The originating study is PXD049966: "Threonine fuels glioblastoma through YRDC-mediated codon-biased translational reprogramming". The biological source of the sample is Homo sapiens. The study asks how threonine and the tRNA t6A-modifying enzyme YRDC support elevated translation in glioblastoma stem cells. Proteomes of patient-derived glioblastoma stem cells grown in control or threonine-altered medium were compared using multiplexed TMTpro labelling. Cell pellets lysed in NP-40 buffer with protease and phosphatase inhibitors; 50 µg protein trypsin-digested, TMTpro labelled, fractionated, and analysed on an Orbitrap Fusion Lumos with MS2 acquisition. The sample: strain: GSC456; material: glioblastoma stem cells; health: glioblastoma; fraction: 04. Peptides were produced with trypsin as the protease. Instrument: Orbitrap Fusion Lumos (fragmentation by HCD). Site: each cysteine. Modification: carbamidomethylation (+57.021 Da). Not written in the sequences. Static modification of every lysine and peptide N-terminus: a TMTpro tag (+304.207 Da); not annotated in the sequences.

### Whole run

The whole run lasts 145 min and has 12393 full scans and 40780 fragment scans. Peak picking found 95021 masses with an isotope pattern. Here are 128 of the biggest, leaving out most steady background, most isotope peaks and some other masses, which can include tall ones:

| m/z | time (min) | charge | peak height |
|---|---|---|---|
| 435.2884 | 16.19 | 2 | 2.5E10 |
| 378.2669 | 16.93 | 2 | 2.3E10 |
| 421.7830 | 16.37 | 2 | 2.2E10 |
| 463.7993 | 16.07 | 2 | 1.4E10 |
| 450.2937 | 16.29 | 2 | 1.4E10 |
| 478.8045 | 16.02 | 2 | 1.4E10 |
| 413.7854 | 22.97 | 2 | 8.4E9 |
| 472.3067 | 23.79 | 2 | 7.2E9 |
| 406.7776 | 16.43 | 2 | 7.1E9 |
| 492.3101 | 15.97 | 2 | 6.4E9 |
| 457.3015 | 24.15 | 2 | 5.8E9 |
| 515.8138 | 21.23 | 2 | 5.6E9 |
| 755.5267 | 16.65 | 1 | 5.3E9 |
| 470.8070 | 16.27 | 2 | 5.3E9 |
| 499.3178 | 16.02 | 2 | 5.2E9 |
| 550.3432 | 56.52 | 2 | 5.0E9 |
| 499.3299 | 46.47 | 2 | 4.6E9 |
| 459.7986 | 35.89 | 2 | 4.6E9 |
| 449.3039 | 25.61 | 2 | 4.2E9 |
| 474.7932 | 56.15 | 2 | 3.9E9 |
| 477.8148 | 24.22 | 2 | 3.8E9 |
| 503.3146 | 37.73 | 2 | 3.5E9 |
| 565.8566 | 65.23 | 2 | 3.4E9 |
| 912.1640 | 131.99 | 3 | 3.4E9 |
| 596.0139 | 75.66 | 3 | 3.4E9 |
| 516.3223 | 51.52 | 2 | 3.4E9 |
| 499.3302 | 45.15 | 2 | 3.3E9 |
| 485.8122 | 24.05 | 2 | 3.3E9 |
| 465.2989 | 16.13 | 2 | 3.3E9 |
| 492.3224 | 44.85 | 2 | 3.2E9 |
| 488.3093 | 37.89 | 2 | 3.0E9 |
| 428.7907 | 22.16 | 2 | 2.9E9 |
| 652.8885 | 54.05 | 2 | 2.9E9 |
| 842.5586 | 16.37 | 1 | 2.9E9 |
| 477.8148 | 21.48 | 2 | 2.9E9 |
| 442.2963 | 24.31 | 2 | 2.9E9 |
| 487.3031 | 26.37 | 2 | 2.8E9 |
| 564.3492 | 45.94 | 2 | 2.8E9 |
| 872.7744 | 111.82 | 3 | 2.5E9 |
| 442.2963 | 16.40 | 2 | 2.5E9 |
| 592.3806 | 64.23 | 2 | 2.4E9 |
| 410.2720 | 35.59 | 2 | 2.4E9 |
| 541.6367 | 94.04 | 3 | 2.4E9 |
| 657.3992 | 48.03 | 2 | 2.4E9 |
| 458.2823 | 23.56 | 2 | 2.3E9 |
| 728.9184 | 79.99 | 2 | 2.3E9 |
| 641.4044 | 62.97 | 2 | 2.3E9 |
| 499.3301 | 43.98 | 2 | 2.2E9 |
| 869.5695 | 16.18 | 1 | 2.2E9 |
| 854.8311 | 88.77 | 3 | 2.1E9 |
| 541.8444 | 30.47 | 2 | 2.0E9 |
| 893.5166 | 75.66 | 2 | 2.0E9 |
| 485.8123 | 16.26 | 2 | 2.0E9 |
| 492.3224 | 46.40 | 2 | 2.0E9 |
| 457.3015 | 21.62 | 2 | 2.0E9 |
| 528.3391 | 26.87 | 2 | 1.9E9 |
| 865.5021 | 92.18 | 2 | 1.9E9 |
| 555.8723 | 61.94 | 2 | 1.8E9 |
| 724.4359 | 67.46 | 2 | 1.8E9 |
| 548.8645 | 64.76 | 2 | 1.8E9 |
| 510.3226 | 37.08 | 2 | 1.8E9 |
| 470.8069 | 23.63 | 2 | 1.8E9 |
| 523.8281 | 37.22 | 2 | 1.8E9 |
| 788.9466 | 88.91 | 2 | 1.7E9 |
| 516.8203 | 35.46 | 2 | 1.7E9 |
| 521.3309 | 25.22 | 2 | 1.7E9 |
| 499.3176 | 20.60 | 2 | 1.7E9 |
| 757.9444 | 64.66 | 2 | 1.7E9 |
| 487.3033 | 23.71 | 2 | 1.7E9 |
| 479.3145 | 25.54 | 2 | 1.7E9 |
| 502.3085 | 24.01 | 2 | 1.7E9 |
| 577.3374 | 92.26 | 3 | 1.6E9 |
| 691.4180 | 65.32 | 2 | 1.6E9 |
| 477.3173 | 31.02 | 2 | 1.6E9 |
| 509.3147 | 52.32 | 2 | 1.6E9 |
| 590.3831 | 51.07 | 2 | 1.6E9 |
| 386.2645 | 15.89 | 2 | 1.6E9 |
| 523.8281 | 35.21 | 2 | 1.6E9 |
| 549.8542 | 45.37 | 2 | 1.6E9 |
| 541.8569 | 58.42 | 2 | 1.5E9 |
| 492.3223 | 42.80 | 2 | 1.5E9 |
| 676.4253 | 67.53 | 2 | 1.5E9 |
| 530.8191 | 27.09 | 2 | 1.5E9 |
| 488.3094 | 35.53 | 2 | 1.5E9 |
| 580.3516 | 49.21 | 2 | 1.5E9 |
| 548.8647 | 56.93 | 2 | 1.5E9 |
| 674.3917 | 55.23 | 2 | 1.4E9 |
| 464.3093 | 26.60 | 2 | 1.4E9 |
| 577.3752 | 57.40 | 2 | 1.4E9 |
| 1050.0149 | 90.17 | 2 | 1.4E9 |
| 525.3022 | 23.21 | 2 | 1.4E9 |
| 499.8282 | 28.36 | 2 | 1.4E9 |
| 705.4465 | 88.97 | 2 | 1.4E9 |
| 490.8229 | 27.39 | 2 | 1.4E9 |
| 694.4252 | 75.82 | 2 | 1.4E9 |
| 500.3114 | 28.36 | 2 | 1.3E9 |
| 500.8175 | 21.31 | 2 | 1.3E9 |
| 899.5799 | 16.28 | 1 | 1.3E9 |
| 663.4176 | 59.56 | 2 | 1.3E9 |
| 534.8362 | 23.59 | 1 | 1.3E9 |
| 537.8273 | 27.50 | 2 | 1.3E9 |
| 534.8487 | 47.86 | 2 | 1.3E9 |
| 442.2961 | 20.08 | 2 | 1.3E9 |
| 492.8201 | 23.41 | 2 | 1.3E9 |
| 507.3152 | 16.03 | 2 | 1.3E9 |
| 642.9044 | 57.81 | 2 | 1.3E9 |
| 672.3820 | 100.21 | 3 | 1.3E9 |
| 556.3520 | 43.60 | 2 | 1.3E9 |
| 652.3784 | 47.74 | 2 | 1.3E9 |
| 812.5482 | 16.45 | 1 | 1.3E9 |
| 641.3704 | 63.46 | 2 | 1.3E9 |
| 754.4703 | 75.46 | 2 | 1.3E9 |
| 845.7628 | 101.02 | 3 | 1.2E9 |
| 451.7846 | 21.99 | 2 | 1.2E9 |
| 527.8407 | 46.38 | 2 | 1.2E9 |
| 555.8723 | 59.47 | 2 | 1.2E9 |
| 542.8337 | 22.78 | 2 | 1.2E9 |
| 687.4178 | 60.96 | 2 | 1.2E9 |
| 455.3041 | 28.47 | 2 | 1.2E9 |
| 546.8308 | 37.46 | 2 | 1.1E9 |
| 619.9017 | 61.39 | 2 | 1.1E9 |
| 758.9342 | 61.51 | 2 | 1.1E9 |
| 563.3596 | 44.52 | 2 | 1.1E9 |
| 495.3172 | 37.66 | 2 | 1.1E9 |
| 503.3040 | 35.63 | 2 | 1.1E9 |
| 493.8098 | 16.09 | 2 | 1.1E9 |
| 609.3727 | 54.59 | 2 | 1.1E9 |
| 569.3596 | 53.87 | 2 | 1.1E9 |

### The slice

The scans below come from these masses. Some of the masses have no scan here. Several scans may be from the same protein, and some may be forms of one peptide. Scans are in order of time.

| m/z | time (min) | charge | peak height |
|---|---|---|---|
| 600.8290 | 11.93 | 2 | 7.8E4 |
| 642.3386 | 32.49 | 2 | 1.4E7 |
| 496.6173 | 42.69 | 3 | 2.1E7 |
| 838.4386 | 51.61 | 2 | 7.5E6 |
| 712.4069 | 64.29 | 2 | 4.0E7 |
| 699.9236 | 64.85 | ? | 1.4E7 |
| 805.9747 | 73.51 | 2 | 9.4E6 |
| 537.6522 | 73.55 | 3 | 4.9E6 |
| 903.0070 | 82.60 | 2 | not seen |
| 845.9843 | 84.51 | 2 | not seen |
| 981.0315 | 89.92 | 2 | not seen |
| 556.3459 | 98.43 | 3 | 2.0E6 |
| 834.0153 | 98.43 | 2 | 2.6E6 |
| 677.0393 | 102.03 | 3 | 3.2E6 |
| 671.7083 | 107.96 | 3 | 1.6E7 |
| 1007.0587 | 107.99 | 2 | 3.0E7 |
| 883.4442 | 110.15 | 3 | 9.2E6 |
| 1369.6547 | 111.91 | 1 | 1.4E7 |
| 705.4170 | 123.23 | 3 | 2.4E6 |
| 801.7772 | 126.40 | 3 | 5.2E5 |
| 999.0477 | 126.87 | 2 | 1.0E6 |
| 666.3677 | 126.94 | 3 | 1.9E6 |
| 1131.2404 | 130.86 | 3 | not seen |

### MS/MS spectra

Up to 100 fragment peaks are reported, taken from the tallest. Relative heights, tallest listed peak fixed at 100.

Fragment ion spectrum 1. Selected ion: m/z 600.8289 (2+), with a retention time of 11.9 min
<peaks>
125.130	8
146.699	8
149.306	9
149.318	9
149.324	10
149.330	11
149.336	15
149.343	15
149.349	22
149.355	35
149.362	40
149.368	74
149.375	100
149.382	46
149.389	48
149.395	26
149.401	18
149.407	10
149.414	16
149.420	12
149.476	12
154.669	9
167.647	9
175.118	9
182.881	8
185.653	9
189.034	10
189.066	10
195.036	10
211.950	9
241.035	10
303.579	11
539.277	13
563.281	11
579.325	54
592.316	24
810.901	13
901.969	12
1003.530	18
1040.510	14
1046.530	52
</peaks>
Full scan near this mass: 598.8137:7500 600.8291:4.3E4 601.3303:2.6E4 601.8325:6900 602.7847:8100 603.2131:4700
Top candidate: none found

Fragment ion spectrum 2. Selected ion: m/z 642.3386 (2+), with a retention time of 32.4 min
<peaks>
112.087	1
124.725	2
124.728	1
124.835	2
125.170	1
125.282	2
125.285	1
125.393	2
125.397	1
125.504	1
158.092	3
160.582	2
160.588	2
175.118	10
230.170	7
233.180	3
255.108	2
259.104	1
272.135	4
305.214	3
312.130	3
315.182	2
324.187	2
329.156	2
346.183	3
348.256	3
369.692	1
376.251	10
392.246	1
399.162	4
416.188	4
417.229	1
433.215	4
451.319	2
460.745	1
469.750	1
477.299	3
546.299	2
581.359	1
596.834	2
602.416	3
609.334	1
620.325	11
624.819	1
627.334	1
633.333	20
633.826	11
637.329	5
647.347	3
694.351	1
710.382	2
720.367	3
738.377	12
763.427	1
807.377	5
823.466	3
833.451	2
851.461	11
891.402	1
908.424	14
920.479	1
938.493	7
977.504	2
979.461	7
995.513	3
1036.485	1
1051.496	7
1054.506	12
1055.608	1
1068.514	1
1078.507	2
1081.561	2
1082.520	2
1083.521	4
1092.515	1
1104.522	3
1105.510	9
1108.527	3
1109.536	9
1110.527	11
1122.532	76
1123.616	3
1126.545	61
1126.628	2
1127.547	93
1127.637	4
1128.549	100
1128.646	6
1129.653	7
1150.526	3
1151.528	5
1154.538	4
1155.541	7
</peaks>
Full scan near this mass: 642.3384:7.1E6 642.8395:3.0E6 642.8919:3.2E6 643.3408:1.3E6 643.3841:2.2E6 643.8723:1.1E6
Top candidate: ATCTLSGNR
Confidence: near certain, 99%
From: Mitochondrial antiviral-signaling protein (MAVS, Q7Z434)
Fragment annotation:
112.087 → imm(R-NH3)
158.092 → y(1)-NH3
175.118 → y(1)
259.104 → SGN internal
272.135 → y(2)-NH3
305.214 → whole tag
329.156 → y(3)-NH3
346.183 → y(3)
348.256 → a(1)
376.251 → b(1)
416.188 → y(4)-NH3
433.215 → y(4)
477.299 → b(2)
546.299 → y(5)
609.334 → a(3)
633.333 → prec-H2O^2
633.826 → prec-NH3^2
637.329 → b(3)
647.347 → y(6)
710.382 → a(4)
720.367 → b(4)-H2O
738.377 → b(4)
807.377 → y(7)
823.466 → a(5)
833.451 → b(5)-H2O
851.461 → b(5)
891.402 → y(8)-NH3
908.424 → y(8)
920.479 → b(6)-H2O
938.493 → b(6)
977.504 → b(7)-H2O
995.513 → b(7)

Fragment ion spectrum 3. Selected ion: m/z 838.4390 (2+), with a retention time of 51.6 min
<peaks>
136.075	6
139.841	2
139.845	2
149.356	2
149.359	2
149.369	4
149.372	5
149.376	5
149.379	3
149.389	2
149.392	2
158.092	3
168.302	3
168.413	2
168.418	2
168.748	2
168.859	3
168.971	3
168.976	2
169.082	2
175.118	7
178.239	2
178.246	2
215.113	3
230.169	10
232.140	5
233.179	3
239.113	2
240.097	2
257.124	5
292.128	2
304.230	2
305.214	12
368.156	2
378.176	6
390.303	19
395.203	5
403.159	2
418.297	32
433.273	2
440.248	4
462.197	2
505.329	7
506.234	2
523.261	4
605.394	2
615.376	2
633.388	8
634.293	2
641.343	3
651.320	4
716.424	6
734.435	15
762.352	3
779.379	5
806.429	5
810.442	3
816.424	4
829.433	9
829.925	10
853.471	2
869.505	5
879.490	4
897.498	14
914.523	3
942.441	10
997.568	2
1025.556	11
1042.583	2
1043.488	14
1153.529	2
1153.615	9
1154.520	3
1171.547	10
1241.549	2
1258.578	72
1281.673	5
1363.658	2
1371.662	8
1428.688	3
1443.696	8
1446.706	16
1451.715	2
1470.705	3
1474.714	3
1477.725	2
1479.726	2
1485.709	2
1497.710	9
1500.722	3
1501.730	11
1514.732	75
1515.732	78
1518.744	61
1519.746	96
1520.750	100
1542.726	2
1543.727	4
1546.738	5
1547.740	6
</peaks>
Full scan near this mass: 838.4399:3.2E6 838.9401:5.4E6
Top candidate: ISQTYQQQYGR
Confidence: near certain, 99%
From: Annexin A4 (ANXA4, P09525)
Fragment annotation:
136.075 → imm(Y)
158.092 → y(1)-NH3
175.118 → y(1)
215.113 → y(2)-NH3
232.140 → y(2)
305.214 → whole tag
378.176 → y(3)-NH3
390.303 → a(1)
395.203 → y(3)
418.297 → b(1)
505.329 → b(2)
506.234 → y(4)-NH3
523.261 → y(4)
605.394 → a(3)
615.376 → b(3)-H2O
633.388 → b(3)
634.293 → y(5)-NH3
651.320 → y(5)
716.424 → b(4)-H2O
734.435 → b(4)
762.352 → y(6)-NH3
779.379 → y(6)
829.433 → prec-H2O^2
829.925 → prec-NH3^2
869.505 → a(5)
879.490 → b(5)-H2O
897.498 → b(5)
942.441 → y(7)
997.568 → a(6)
1025.556 → b(6)
1043.488 → y(8)
1153.529 → y(9)-H2O
1153.615 → b(7)
1154.520 → y(9)-NH3
1171.547 → y(9)
1241.549 → y(10)-NH3
1258.578 → y(10)
1281.673 → b(8)

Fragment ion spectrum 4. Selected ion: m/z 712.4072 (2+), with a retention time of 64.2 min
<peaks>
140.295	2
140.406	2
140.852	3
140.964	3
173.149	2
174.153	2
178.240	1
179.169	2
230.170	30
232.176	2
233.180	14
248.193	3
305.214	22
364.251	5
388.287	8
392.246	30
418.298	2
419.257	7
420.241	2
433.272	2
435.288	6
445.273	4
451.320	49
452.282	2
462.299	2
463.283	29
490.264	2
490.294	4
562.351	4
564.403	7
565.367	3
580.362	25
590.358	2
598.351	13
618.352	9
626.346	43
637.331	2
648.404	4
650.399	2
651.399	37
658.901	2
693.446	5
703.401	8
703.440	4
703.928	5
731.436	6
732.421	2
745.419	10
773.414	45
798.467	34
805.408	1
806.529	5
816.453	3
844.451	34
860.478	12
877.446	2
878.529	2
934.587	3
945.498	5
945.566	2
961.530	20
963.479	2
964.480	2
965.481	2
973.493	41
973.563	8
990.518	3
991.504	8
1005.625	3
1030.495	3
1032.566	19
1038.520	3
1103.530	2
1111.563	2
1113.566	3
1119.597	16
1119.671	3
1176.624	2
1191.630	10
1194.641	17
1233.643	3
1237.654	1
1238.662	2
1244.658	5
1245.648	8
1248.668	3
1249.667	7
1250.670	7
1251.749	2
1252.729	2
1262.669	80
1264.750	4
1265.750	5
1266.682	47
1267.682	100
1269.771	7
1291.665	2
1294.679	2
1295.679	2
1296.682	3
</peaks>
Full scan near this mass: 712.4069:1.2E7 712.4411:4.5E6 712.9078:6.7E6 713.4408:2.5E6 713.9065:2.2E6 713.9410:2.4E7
Top candidate: SAYFAEK
Confidence: near certain, 99%
From: Annexin A4 (ANXA4, P09525)
Fragment annotation:
305.214 → whole tag
364.251 → a(1)
392.246 → b(1)
435.288 → a(2)
445.273 → b(2)-H2O
451.320 → y(1)
463.283 → b(2)
562.351 → y(2)-H2O
580.362 → y(2)
598.351 → a(3)
626.346 → b(3)
651.399 → y(3)
703.401 → prec-H2O^2
745.419 → a(4)
773.414 → b(4)
798.467 → y(4)
816.453 → a(5)
844.451 → b(5)
945.498 → a(6)
961.530 → y(5)
973.493 → b(6)
1032.566 → y(6)

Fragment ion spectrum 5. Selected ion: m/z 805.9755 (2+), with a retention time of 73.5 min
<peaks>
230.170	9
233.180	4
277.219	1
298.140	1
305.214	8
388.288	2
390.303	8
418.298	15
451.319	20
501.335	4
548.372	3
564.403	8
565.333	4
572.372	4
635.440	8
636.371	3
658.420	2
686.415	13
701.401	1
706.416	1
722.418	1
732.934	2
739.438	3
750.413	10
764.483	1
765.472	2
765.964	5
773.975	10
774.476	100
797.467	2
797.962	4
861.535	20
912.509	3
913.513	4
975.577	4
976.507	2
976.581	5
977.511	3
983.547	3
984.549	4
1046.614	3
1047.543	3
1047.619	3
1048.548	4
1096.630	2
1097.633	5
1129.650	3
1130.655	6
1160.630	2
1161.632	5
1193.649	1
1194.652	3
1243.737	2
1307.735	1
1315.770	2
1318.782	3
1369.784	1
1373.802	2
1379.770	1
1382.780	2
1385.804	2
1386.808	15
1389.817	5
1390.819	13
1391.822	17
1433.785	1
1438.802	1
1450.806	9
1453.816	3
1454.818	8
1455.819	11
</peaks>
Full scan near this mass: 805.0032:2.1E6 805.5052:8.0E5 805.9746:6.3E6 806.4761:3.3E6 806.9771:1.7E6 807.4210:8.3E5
Top candidate: LM(ox)ANPEALK
Confidence: near certain, 99%
From: Guanylate-binding protein 1 (GBP1, P32455)
Fragment annotation:
298.140 → PEA internal
305.214 → whole tag
390.303 → a(1)
418.298 → b(1)
451.319 → y(1)
501.335 → b(2)-CH4SO
564.403 → y(2)
565.333 → b(2)
572.372 → b(3)-CH4SO
635.440 → y(3)
636.371 → b(3)
686.415 → b(4)-CH4SO
722.418 → a(4)
750.413 → b(4)
764.483 → y(4)
773.975 → prec-CH4SO^2
797.467 → prec-NH3^2
861.535 → y(5)
912.509 → b(6)-CH4SO
913.513 → b(6)-CH4SO isotope
975.577 → y(6)
976.507 → b(6)
983.547 → b(7)-CH4SO
1046.614 → y(7)
1047.543 → b(7)
1047.619 → y(7) isotope
1096.630 → b(8)-CH4SO
1129.650 → y(8)-CH4SO
1160.630 → b(8)
1193.649 → y(8)

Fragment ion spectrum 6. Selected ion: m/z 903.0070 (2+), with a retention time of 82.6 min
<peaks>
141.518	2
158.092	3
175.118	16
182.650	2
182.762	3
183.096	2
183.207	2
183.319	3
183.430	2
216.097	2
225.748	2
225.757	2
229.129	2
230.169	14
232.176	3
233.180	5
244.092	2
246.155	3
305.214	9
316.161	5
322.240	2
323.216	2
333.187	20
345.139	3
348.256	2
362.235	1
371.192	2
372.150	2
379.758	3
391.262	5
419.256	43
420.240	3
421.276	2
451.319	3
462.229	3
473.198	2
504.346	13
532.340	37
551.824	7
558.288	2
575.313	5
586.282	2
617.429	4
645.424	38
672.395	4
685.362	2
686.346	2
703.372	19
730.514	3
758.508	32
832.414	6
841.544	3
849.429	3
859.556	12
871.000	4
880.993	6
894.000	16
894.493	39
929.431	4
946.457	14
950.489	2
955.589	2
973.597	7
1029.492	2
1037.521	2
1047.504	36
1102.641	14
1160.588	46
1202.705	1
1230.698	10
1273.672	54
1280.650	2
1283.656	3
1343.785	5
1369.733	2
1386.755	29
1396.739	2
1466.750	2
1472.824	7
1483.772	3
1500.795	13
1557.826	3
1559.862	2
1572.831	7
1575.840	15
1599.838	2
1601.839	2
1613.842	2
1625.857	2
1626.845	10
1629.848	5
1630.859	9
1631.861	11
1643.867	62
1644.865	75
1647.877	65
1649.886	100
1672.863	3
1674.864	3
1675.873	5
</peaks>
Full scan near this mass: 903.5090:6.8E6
Top candidate: NILLTNEQLESAR
Confidence: near certain, 99%
From: Sideroflexin-1 (SFXN1, Q9H9B4)
Fragment annotation:
158.092 → y(1)-NH3
175.118 → y(1)
216.097 → TN internal
229.129 → y(2)-NH3
244.092 → NE internal
246.155 → y(2)
305.214 → whole tag
316.161 → y(3)-NH3
333.187 → y(3)
345.139 → TNE internal
371.192 → EQL internal
372.150 → NEQ internal
391.262 → a(1)
419.256 → b(1)
462.229 → y(4)
473.198 → TNEQ internal
504.346 → a(2)
532.340 → b(2)
558.288 → y(5)-NH3
575.313 → y(5)
617.429 → a(3)
645.424 → b(3)
685.362 → y(6)-H2O
686.346 → y(6)-NH3
703.372 → y(6)
730.514 → a(4)
758.508 → b(4)
832.414 → y(7)
841.544 → b(5)-H2O
859.556 → b(5)
894.000 → prec-H2O^2
894.493 → prec-NH3^2
929.431 → y(8)-NH3
946.457 → y(8)
955.589 → b(6)-H2O
973.597 → b(6)
1029.492 → y(9)-H2O
1047.504 → y(9)
1102.641 → b(7)
1160.588 → y(10)
1202.705 → a(8)
1230.698 → b(8)
1273.672 → y(11)
1343.785 → b(9)
1369.733 → y(12)-NH3
1386.755 → y(12)
1472.824 → b(10)
1559.862 → b(11)

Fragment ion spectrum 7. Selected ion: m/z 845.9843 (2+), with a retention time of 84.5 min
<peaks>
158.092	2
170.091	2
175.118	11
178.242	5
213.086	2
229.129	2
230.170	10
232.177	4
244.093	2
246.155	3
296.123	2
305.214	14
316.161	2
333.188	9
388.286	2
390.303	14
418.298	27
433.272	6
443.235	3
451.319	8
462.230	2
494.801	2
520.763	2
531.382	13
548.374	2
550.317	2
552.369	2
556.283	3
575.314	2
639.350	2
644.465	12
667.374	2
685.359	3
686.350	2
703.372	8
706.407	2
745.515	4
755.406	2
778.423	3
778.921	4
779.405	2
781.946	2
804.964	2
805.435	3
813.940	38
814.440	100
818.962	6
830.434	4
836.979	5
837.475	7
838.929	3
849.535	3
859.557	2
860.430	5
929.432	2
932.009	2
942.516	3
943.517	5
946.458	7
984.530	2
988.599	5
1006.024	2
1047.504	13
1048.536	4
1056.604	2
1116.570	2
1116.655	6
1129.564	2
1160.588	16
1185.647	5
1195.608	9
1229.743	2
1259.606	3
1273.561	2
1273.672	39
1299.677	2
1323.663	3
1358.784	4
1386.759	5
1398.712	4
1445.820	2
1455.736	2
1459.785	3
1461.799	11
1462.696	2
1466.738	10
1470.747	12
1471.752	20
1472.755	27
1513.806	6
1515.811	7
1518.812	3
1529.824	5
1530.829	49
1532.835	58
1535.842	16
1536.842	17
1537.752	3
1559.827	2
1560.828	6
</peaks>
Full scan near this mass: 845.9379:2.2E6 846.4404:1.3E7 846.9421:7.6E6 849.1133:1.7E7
Relative to scan 6, this peptide measures about 114.05 Da lighter. Recurring here: that scan's y(3), y(4), y(5), y(6), y(8), y(9), y(10) and y(11). Moved by the same mass: scan 6's b(2) to 418.298 (b(1) here), b(3) to 531.382 (b(2) here), b(4) to 644.465 (b(3) here), b(5) to 745.515 (b(4) here), b(6) to 859.557 (b(5) here).
Top candidate: ILLTNEQLESAR
Confidence: near certain, 99%
From: Sideroflexin-1 (SFXN1, Q9H9B4)
Fragment annotation:
158.092 → y(1)-NH3
175.118 → y(1)
229.129 → y(2)-NH3
246.155 → y(2)
305.214 → whole tag
316.161 → y(3)-NH3
333.188 → y(3)
390.303 → a(1)
418.298 → b(1)
462.230 → y(4)
531.382 → b(2)
575.314 → y(5)
644.465 → b(3)
685.359 → y(6)-H2O
686.350 → y(6)-NH3
703.372 → y(6)
745.515 → b(4)
836.979 → prec-H2O^2
837.475 → prec-NH3^2
859.557 → b(5)
929.432 → y(8)-NH3
946.458 → y(8)
988.599 → b(6)
1047.504 → y(9)
1116.655 → b(7)
1160.588 → y(10)
1229.743 → b(8)
1273.672 → y(11)
1358.784 → b(9)
1445.820 → b(10)

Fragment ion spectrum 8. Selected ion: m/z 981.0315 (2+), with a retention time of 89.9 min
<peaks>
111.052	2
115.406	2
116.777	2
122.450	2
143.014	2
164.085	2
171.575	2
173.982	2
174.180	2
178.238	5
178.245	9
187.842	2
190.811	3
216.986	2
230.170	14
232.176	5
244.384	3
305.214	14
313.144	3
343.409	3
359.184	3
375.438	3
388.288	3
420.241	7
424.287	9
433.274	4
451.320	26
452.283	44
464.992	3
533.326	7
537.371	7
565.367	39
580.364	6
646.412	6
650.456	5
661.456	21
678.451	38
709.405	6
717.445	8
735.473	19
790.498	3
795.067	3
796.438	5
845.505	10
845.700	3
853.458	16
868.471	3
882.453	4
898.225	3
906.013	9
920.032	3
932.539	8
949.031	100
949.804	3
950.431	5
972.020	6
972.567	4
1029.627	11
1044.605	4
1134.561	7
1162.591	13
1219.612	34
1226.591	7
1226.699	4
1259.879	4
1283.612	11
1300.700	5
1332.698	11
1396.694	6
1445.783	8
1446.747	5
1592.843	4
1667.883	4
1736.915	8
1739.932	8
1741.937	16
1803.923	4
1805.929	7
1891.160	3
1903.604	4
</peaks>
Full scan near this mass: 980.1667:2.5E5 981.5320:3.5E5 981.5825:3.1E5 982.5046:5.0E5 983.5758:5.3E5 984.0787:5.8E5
Top candidate: FLLGPM(ox)EGSEEK
Confidence: near certain, 99%
From: Pseudouridylate synthase TRUB2, mitochondrial (TRUB2, O95900)
Fragment annotation:
305.214 → whole tag
424.287 → a(1)
451.320 → y(1)
452.283 → b(1)
537.371 → a(2)
565.367 → b(2)
580.364 → y(2)
650.456 → a(3)
678.451 → b(3)
709.405 → y(3)
735.473 → b(4)
796.438 → y(4)
853.458 → y(5)
949.031 → prec-CH4SO^2
972.020 → prec-H2O^2
1044.605 → b(7)-CH4SO
1162.591 → y(8)-CH4SO
1219.612 → y(9)-CH4SO
1226.591 → y(8)
1283.612 → y(9)
1332.698 → y(10)-CH4SO
1396.694 → y(10)
1445.783 → y(11)-CH4SO
1446.747 → b(11)-CH4SO

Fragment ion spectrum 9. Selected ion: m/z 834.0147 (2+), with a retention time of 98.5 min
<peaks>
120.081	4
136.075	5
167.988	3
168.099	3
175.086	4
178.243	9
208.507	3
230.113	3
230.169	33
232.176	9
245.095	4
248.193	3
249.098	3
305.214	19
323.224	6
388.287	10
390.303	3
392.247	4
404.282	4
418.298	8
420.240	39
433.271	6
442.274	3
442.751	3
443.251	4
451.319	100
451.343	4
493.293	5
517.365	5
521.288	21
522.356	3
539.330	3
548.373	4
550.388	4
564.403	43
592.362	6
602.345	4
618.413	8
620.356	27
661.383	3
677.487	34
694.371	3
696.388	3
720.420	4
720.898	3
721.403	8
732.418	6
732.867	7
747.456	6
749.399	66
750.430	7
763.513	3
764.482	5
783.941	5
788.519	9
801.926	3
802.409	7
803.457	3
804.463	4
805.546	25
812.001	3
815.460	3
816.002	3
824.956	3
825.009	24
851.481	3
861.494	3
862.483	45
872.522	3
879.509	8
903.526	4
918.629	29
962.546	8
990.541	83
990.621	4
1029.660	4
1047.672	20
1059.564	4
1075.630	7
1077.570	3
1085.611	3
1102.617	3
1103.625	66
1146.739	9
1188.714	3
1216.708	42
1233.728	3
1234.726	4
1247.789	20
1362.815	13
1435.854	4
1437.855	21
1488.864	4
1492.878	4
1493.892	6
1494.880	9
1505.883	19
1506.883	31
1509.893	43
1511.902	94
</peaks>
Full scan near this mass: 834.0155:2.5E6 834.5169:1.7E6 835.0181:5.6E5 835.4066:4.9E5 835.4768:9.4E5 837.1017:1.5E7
Top candidate: DTVELQLLK
Confidence: near certain, 99%
From: Pseudouridylate synthase TRUB2, mitochondrial (TRUB2, O95900)
Fragment annotation:
305.214 → whole tag
392.247 → a(1)
420.240 → b(1)
443.251 → TVEL internal
451.319 → y(1)
493.293 → a(2)
521.288 → b(2)
564.403 → y(2)
592.362 → a(3)
602.345 → b(3)-H2O
620.356 → b(3)
677.487 → y(3)
721.403 → a(4)
749.399 → b(4)
788.519 → y(4)-NH3
805.546 → y(4)
825.009 → prec-H2O^2
862.483 → b(5)
918.629 → y(5)
962.546 → a(6)
990.541 → b(6)
1029.660 → y(6)-H2O
1047.672 → y(6)
1075.630 → a(7)
1085.611 → b(7)-H2O
1103.625 → b(7)
1146.739 → y(7)
1188.714 → a(8)
1216.708 → b(8)
1247.789 → y(8)

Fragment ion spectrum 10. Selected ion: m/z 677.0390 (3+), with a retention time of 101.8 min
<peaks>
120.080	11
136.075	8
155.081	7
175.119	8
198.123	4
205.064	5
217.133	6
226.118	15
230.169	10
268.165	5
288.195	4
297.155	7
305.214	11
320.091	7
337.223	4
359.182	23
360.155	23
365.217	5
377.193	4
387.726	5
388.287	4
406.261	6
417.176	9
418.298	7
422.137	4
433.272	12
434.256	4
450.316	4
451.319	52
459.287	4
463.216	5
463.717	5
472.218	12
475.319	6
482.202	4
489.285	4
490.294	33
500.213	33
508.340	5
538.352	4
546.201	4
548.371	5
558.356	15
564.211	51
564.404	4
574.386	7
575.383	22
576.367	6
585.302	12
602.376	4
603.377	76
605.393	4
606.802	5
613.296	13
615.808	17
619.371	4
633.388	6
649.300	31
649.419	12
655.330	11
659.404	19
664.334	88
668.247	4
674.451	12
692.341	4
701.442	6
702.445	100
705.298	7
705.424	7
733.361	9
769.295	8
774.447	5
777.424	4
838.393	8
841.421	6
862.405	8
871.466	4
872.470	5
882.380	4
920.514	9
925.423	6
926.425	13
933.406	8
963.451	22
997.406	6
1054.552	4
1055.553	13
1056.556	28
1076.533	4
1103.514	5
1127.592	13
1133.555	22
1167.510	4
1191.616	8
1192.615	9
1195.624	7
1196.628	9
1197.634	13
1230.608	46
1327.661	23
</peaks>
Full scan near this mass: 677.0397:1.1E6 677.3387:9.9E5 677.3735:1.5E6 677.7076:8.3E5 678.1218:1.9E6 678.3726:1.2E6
Top candidate: QGIVPPGLTENELW(ox)R
Confidence: very likely, 90%
From: Sideroflexin-1 (SFXN1, Q9H9B4)
Fragment annotation:
175.119 → y(1)
268.165 → PGL internal
305.214 → whole tag
359.182 → y(2)-H2O
365.217 → PPGL internal
377.193 → y(2)
433.272 → b(1)
490.294 → b(2)
575.383 → a(3)
603.377 → b(3)
606.802 → y(10)-H2O^2
615.808 → y(10)^2
655.330 → y(11)-H2O^2
664.334 → y(11)^2
674.451 → a(4)
702.445 → b(4)
733.361 → y(5)
862.405 → y(6)
963.451 → y(7)
1076.533 → y(8)
1133.555 → y(9)
1230.608 → y(10)
1327.661 → y(11)

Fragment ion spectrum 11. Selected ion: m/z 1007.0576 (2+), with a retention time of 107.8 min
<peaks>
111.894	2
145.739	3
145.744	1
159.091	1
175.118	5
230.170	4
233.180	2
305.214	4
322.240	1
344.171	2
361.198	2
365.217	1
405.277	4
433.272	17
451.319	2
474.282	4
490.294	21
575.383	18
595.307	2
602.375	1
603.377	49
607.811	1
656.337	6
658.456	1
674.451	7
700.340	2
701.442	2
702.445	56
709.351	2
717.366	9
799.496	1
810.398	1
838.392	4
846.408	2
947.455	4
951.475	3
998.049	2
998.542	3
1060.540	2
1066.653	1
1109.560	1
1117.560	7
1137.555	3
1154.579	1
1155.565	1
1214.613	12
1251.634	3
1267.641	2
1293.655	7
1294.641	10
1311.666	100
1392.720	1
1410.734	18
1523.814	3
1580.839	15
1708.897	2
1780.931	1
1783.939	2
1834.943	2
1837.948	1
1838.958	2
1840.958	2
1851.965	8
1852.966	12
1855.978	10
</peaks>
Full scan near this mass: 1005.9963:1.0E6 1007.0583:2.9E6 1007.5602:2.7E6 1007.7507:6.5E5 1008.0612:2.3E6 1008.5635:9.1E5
Relative to scan 10, this peptide measures about 15.99 Da lighter. Shared peaks include that scan's b(1), b(2), b(3), b(4) and y(1). Moved by the same mass: that scan's y(2) to 361.198, y(5) to 717.366, y(6) to 846.408, y(7) to 947.455, y(8) to 1060.540.
Top candidate: QGIVPPGLTENELWR
Confidence: near certain, 99%
From: Sideroflexin-1 (SFXN1, Q9H9B4)
Fragment annotation:
159.091 → imm(W)
175.118 → y(1)
305.214 → whole tag
344.171 → y(2)-NH3
361.198 → y(2)
365.217 → PPGL internal
405.277 → a(1)
433.272 → b(1)
474.282 → y(3)
490.294 → b(2)
575.383 → a(3)
595.307 → PPGLTE internal
603.377 → b(3)
607.811 → y(10)^2
656.337 → y(11)^2
674.451 → a(4)
700.340 → y(5)-NH3
702.445 → b(4)
717.366 → y(5)
799.496 → b(5)
846.408 → y(6)
947.455 → y(7)
998.049 → prec-H2O^2
998.542 → prec-NH3^2
1060.540 → y(8)
1066.653 → b(8)
1117.560 → y(9)
1214.613 → y(10)
1293.655 → y(11)-H2O
1294.641 → y(11)-NH3
1311.666 → y(11)
1392.720 → y(12)-H2O
1410.734 → y(12)
1523.814 → y(13)
1580.839 → y(14)

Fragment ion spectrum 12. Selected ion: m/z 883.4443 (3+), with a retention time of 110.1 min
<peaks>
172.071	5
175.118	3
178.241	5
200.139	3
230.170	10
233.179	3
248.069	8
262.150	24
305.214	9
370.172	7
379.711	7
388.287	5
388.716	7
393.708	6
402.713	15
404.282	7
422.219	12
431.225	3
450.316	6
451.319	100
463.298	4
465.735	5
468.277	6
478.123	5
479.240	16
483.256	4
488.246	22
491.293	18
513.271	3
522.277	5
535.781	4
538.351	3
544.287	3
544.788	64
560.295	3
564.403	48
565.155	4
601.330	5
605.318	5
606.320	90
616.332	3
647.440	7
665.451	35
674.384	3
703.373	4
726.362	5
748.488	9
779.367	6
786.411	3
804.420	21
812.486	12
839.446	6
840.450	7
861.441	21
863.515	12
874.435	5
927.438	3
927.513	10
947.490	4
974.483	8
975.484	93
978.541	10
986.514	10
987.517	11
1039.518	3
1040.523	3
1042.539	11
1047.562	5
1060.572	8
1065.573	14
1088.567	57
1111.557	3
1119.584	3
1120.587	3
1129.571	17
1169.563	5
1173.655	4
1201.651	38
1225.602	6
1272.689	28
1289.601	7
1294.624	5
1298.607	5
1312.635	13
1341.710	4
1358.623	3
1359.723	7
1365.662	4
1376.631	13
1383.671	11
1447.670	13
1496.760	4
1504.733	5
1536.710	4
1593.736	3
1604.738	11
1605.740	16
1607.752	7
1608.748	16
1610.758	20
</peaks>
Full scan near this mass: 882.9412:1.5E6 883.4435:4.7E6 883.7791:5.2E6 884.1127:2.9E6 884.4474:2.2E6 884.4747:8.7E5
Top candidate: WDPTGNLLASCSDDM(ox)TLK
Confidence: near certain, 99%
From: F-box-like/WD repeat-containing protein TBL1XR1 (TBL1XR1, Q9BZK7)
Fragment annotation:
172.071 → GN internal
248.069 → SC internal
305.214 → whole tag
370.172 → PTGN internal
451.319 → y(1)
463.298 → a(1)
478.123 → CSDD internal
483.256 → PTGNL internal
491.293 → b(1)
564.403 → y(2)
606.320 → b(2)
647.440 → y(3)-H2O
665.451 → y(3)
703.373 → b(3)
748.488 → y(4)-CH4SO
786.411 → b(4)-H2O
804.420 → b(4)
812.486 → y(4)
861.441 → b(5)
863.515 → y(5)-CH4SO
927.513 → y(5)
947.490 → a(6)
975.484 → b(6)
978.541 → y(6)-CH4SO
1042.539 → y(6)
1060.572 → a(7)
1065.573 → y(7)-CH4SO
1088.567 → b(7)
1111.557 → y(7)-H2O
1129.571 → y(7)
1173.655 → a(8)
1201.651 → b(8)
1225.602 → y(8)-CH4SO
1272.689 → b(9)
1289.601 → y(8)
1312.635 → y(9)-CH4SO
1341.710 → b(10)-H2O
1358.623 → y(9)-H2O
1359.723 → b(10)
1376.631 → y(9)
1383.671 → y(10)-CH4SO
1447.670 → y(10)
1496.760 → y(11)-CH4SO
Likely also present: YEELFPAFSDSR (2+), giving y(1) 175.118, y(2) 262.150, b(3) 726.362, y(7) 779.367, b(4) 839.446, b(5) 986.514, y(9) 1039.518

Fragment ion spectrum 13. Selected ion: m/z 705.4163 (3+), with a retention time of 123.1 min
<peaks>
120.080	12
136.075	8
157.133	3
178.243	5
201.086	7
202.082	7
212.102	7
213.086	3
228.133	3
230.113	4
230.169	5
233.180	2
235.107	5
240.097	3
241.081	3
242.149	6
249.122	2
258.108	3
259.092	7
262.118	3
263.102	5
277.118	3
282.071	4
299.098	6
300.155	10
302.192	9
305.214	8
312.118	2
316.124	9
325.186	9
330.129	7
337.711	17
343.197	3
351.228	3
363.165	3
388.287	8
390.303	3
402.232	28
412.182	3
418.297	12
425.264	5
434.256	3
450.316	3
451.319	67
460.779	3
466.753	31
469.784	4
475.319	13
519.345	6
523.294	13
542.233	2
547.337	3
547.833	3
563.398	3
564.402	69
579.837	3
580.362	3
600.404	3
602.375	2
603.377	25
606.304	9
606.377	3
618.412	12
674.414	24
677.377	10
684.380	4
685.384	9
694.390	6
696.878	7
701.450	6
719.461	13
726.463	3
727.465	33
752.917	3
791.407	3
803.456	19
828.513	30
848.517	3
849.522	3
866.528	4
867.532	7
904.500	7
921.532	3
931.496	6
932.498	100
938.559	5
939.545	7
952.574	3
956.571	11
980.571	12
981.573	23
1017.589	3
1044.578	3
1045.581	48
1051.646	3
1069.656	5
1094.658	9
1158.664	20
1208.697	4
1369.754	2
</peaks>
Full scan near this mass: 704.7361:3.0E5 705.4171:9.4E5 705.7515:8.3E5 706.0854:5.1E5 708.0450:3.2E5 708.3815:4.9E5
Top candidate: GIQAEEILQTYLK
Confidence: near certain, 99%
From: Guanylate-binding protein 1 (GBP1, P32455) (or a close relative)
Fragment annotation:
136.075 → imm(Y)
201.086 → AE internal
212.102 → QT-H2O internal
230.113 → QT internal
241.081 → EE-H2O internal
242.149 → IQ internal
259.092 → EE internal
305.214 → whole tag
312.118 → AEE-H2O internal
325.186 → LQT-H2O internal
330.129 → AEE internal
343.197 → LQT internal
451.319 → y(1)
469.784 → y(5)-H2O^2
475.319 → b(2)
564.402 → y(2)
603.377 → b(3)
674.414 → b(4)
727.465 → y(3)
803.456 → b(5)
828.513 → y(4)
904.500 → a(6)
932.498 → b(6)
938.559 → y(5)-H2O
939.545 → y(5)-NH3
956.571 → y(5)
1017.589 → a(7)
1045.581 → b(7)
1051.646 → y(6)-H2O
1069.656 → y(6)
1158.664 → b(8)
1369.754 → b(10)-H2O

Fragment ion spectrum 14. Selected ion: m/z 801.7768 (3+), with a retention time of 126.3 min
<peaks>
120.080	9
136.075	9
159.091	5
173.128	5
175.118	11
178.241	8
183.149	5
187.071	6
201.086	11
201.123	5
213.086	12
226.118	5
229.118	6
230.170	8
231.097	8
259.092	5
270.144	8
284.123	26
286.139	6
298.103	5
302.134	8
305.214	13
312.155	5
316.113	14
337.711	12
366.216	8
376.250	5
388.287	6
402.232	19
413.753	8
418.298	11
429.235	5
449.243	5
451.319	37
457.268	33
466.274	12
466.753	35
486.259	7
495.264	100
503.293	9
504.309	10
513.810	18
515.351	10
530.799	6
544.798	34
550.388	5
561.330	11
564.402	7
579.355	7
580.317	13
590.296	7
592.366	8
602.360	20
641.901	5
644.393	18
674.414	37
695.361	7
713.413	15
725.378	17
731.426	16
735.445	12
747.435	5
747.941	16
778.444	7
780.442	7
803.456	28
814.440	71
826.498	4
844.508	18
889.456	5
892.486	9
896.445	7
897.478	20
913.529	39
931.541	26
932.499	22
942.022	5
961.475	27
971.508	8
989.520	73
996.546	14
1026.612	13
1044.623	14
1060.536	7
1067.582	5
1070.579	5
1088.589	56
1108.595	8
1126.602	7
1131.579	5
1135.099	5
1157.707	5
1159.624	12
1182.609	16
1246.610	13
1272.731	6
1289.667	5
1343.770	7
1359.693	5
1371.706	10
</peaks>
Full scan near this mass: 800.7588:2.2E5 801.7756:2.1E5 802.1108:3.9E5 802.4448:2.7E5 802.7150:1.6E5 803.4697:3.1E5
Top candidate: PIESLSLIDAVM(ox)PDVVQTR
Confidence: near certain, 98%
From: F-box-like/WD repeat-containing protein TBL1XR1 (TBL1XR1, Q9BZK7) (or a close relative)
Fragment annotation:
175.118 → y(1)
286.139 → DAV internal
305.214 → whole tag
312.155 → PDV internal
429.235 → SLID internal
503.293 → y(4)
515.351 → b(2)
602.360 → y(5)
644.393 → b(3)
713.413 → b(4)-H2O
731.426 → b(4)
780.442 → prec-CH4SO^3
814.440 → y(7)
826.498 → b(5)-H2O
844.508 → b(5)
897.478 → y(8)-CH4SO
913.529 → b(6)-H2O
931.541 → b(6)
961.475 → y(8)
996.546 → y(9)-CH4SO
1026.612 → b(7)-H2O
1044.623 → b(7)
1060.536 → y(9)
1067.582 → y(10)-CH4SO
1131.579 → y(10)
1157.707 → b(8)
1182.609 → y(11)-CH4SO
1246.610 → y(11)
1272.731 → b(9)
1343.770 → b(10)
1359.693 → y(12)

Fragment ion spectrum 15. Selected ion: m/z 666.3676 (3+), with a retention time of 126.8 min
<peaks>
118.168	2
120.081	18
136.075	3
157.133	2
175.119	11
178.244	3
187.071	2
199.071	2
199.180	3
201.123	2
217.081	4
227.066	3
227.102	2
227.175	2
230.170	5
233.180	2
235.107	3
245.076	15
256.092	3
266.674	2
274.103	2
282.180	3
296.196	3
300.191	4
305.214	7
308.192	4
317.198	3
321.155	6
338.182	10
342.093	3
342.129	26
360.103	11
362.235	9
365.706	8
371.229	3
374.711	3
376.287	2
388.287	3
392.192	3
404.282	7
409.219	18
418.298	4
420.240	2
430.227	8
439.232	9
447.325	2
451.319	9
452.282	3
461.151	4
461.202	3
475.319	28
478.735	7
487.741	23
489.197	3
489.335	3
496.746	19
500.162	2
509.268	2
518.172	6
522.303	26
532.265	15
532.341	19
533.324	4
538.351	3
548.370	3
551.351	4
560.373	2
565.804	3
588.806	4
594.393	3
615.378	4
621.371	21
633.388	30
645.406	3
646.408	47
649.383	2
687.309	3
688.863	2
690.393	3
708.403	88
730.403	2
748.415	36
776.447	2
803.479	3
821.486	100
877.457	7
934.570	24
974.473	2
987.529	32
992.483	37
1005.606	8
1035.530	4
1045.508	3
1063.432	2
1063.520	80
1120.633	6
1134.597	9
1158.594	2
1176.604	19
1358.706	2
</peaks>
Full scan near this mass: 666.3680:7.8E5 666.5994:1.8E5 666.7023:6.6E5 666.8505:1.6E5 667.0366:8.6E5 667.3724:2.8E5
Top candidate: GLGTDEDAIISVLAYR
Confidence: near certain, 99%
From: Annexin A4 (ANXA4, P09525)
Fragment annotation:
136.075 → imm(Y)
175.119 → y(1)
187.071 → DA internal
199.071 → TD-H2O internal
199.180 → II-CO internal
201.123 → IS internal
217.081 → TD internal
227.066 → DE-H2O internal
227.175 → II internal
235.107 → AY internal
245.076 → DE internal
256.092 → GTD-H2O internal
274.103 → GTD internal
282.180 → ISV-H2O internal
300.191 → ISV internal
305.214 → whole tag
321.155 → y(2)-NH3
338.182 → y(2)
342.093 → DED-H2O internal
360.103 → DED internal
362.235 → b(1)
371.229 → SVLA internal
392.192 → y(3)-NH3
409.219 → y(3)
447.325 → a(2)
461.151 → TDED internal
475.319 → b(2)
522.303 → y(4)
532.341 → b(3)
615.378 → b(4)-H2O
621.371 → y(5)
633.388 → b(4)
690.393 → y(6)-H2O
708.403 → y(6)
730.403 → b(5)-H2O
748.415 → b(5)
803.479 → y(7)-H2O
821.486 → y(7)
877.457 → b(6)
934.570 → y(8)
974.473 → b(7)-H2O
992.483 → b(7)
1005.606 → y(9)
1035.530 → a(8)
1045.508 → b(8)-H2O
1063.520 → b(8)
1120.633 → y(10)
1158.594 → b(9)-H2O
1176.604 → b(9)
1358.706 → b(11)-H2O

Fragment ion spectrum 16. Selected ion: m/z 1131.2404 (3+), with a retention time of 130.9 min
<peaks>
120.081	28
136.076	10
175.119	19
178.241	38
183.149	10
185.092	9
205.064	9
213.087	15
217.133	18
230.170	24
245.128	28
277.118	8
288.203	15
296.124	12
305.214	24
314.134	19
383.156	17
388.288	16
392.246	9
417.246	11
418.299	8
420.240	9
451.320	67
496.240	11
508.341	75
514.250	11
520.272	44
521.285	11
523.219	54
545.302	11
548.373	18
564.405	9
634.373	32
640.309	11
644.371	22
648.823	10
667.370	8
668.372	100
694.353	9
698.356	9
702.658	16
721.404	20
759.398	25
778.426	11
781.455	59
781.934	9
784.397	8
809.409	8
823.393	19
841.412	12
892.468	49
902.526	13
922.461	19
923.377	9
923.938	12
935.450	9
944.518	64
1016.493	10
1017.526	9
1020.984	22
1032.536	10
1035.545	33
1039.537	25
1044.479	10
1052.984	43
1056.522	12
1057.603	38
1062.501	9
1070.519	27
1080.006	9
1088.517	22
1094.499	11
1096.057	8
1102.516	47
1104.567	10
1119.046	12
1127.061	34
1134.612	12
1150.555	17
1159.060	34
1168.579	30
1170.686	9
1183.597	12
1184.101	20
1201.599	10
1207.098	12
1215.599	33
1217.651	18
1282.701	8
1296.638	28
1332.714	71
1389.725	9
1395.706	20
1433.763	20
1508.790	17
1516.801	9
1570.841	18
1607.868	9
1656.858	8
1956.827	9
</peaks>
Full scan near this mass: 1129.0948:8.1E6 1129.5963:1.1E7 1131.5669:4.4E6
Top candidate: SELSGNFEQVIVGM(ox)M(ox)TPTVLYDVQELR
Confidence: near certain, 99%
From: Annexin A4 (ANXA4, P09525)
Fragment annotation:
120.081 → imm(F)
136.076 → imm(Y)
175.119 → y(1)
288.203 → y(2)
305.214 → whole tag
392.246 → b(1)
417.246 → y(3)
521.285 → b(2)
545.302 → y(4)
634.373 → b(3)
644.371 → y(5)
721.404 → b(4)
759.398 → y(6)
778.426 → b(5)
892.468 → b(6)
922.461 → y(7)
1017.526 → y(8)-H2O
1035.545 → y(8)
1039.537 → b(7)
1134.612 → y(9)
1168.579 → b(8)
1217.651 → y(10)-H2O
1296.638 → b(9)
1332.714 → y(11)
1395.706 → b(10)
1433.763 → y(12)
1508.790 → b(11)
1516.801 → y(13)-CH4SO
1607.868 → b(12)

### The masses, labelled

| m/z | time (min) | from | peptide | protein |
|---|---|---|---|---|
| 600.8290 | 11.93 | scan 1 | unassigned | - |
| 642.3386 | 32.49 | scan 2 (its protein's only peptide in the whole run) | ATCTLSGNR | MAVS (rests on one peptide) |
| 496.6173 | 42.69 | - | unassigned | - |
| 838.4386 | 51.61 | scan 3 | ISQTYQQQYGR | ANXA4 |
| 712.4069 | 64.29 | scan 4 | SAYFAEK | ANXA4 |
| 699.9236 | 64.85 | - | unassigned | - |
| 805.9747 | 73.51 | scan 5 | LM(ox)ANPEALK | GBP1 |
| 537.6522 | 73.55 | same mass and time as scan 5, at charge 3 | LM(ox)ANPEALK | GBP1 |
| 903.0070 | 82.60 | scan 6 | NILLTNEQLESAR | SFXN1 |
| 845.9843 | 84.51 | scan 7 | ILLTNEQLESAR | SFXN1 |
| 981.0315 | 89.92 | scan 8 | FLLGPM(ox)EGSEEK | TRUB2 |
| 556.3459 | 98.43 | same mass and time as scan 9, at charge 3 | DTVELQLLK | TRUB2 |
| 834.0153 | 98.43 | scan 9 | DTVELQLLK | TRUB2 |
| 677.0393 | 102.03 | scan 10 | QGIVPPGLTENELW(ox)R | SFXN1 |
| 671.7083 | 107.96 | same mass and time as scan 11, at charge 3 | QGIVPPGLTENELWR | SFXN1 |
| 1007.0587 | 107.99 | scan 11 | QGIVPPGLTENELWR | SFXN1 |
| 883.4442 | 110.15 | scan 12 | WDPTGNLLASCSDDM(ox)TLK | TBL1XR1 |
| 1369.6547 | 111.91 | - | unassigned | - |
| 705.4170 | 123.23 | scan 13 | GIQAEEILQTYLK | GBP1 (or a close relative) |
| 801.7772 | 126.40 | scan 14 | PIESLSLIDAVM(ox)PDVVQTR | TBL1XR1 (or a close relative) |
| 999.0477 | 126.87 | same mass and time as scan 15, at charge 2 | GLGTDEDAIISVLAYR | ANXA4 |
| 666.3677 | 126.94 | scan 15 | GLGTDEDAIISVLAYR | ANXA4 |
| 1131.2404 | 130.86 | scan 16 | SELSGNFEQVIVGM(ox)M(ox)TPTVLYDVQELR | ANXA4 |

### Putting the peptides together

- Scans 3, 4, 15 and 16: 4 peptides of Annexin A4 (ANXA4, P09525). These scans cover residues 29-44, 70-96, 124-134 and 247-253 of its 319 residues.
- Scans 5 and 13: 2 peptides of Guanylate-binding protein 1 (GBP1, P32455). These scans cover residues 21-29 and 454-466 of its 592 residues. 1 of the peptides could also come from a close relative.
- Scans 6, 7, 10 and 11: 3 peptides of Sideroflexin-1 (SFXN1, Q9H9B4). These scans cover residues 36-48 and 56-70 of its 322 residues.
- Scans 8 and 9: 2 peptides of Pseudouridylate synthase TRUB2, mitochondrial (TRUB2, O95900). These scans cover residues 28-36 and 52-63 of its 331 residues.
- Scans 12 and 14: 2 peptides of F-box-like/WD repeat-containing protein TBL1XR1 (TBL1XR1, Q9BZK7). These scans cover residues 77-95 and 357-374 of its 514 residues. 1 of the peptides could also come from a close relative.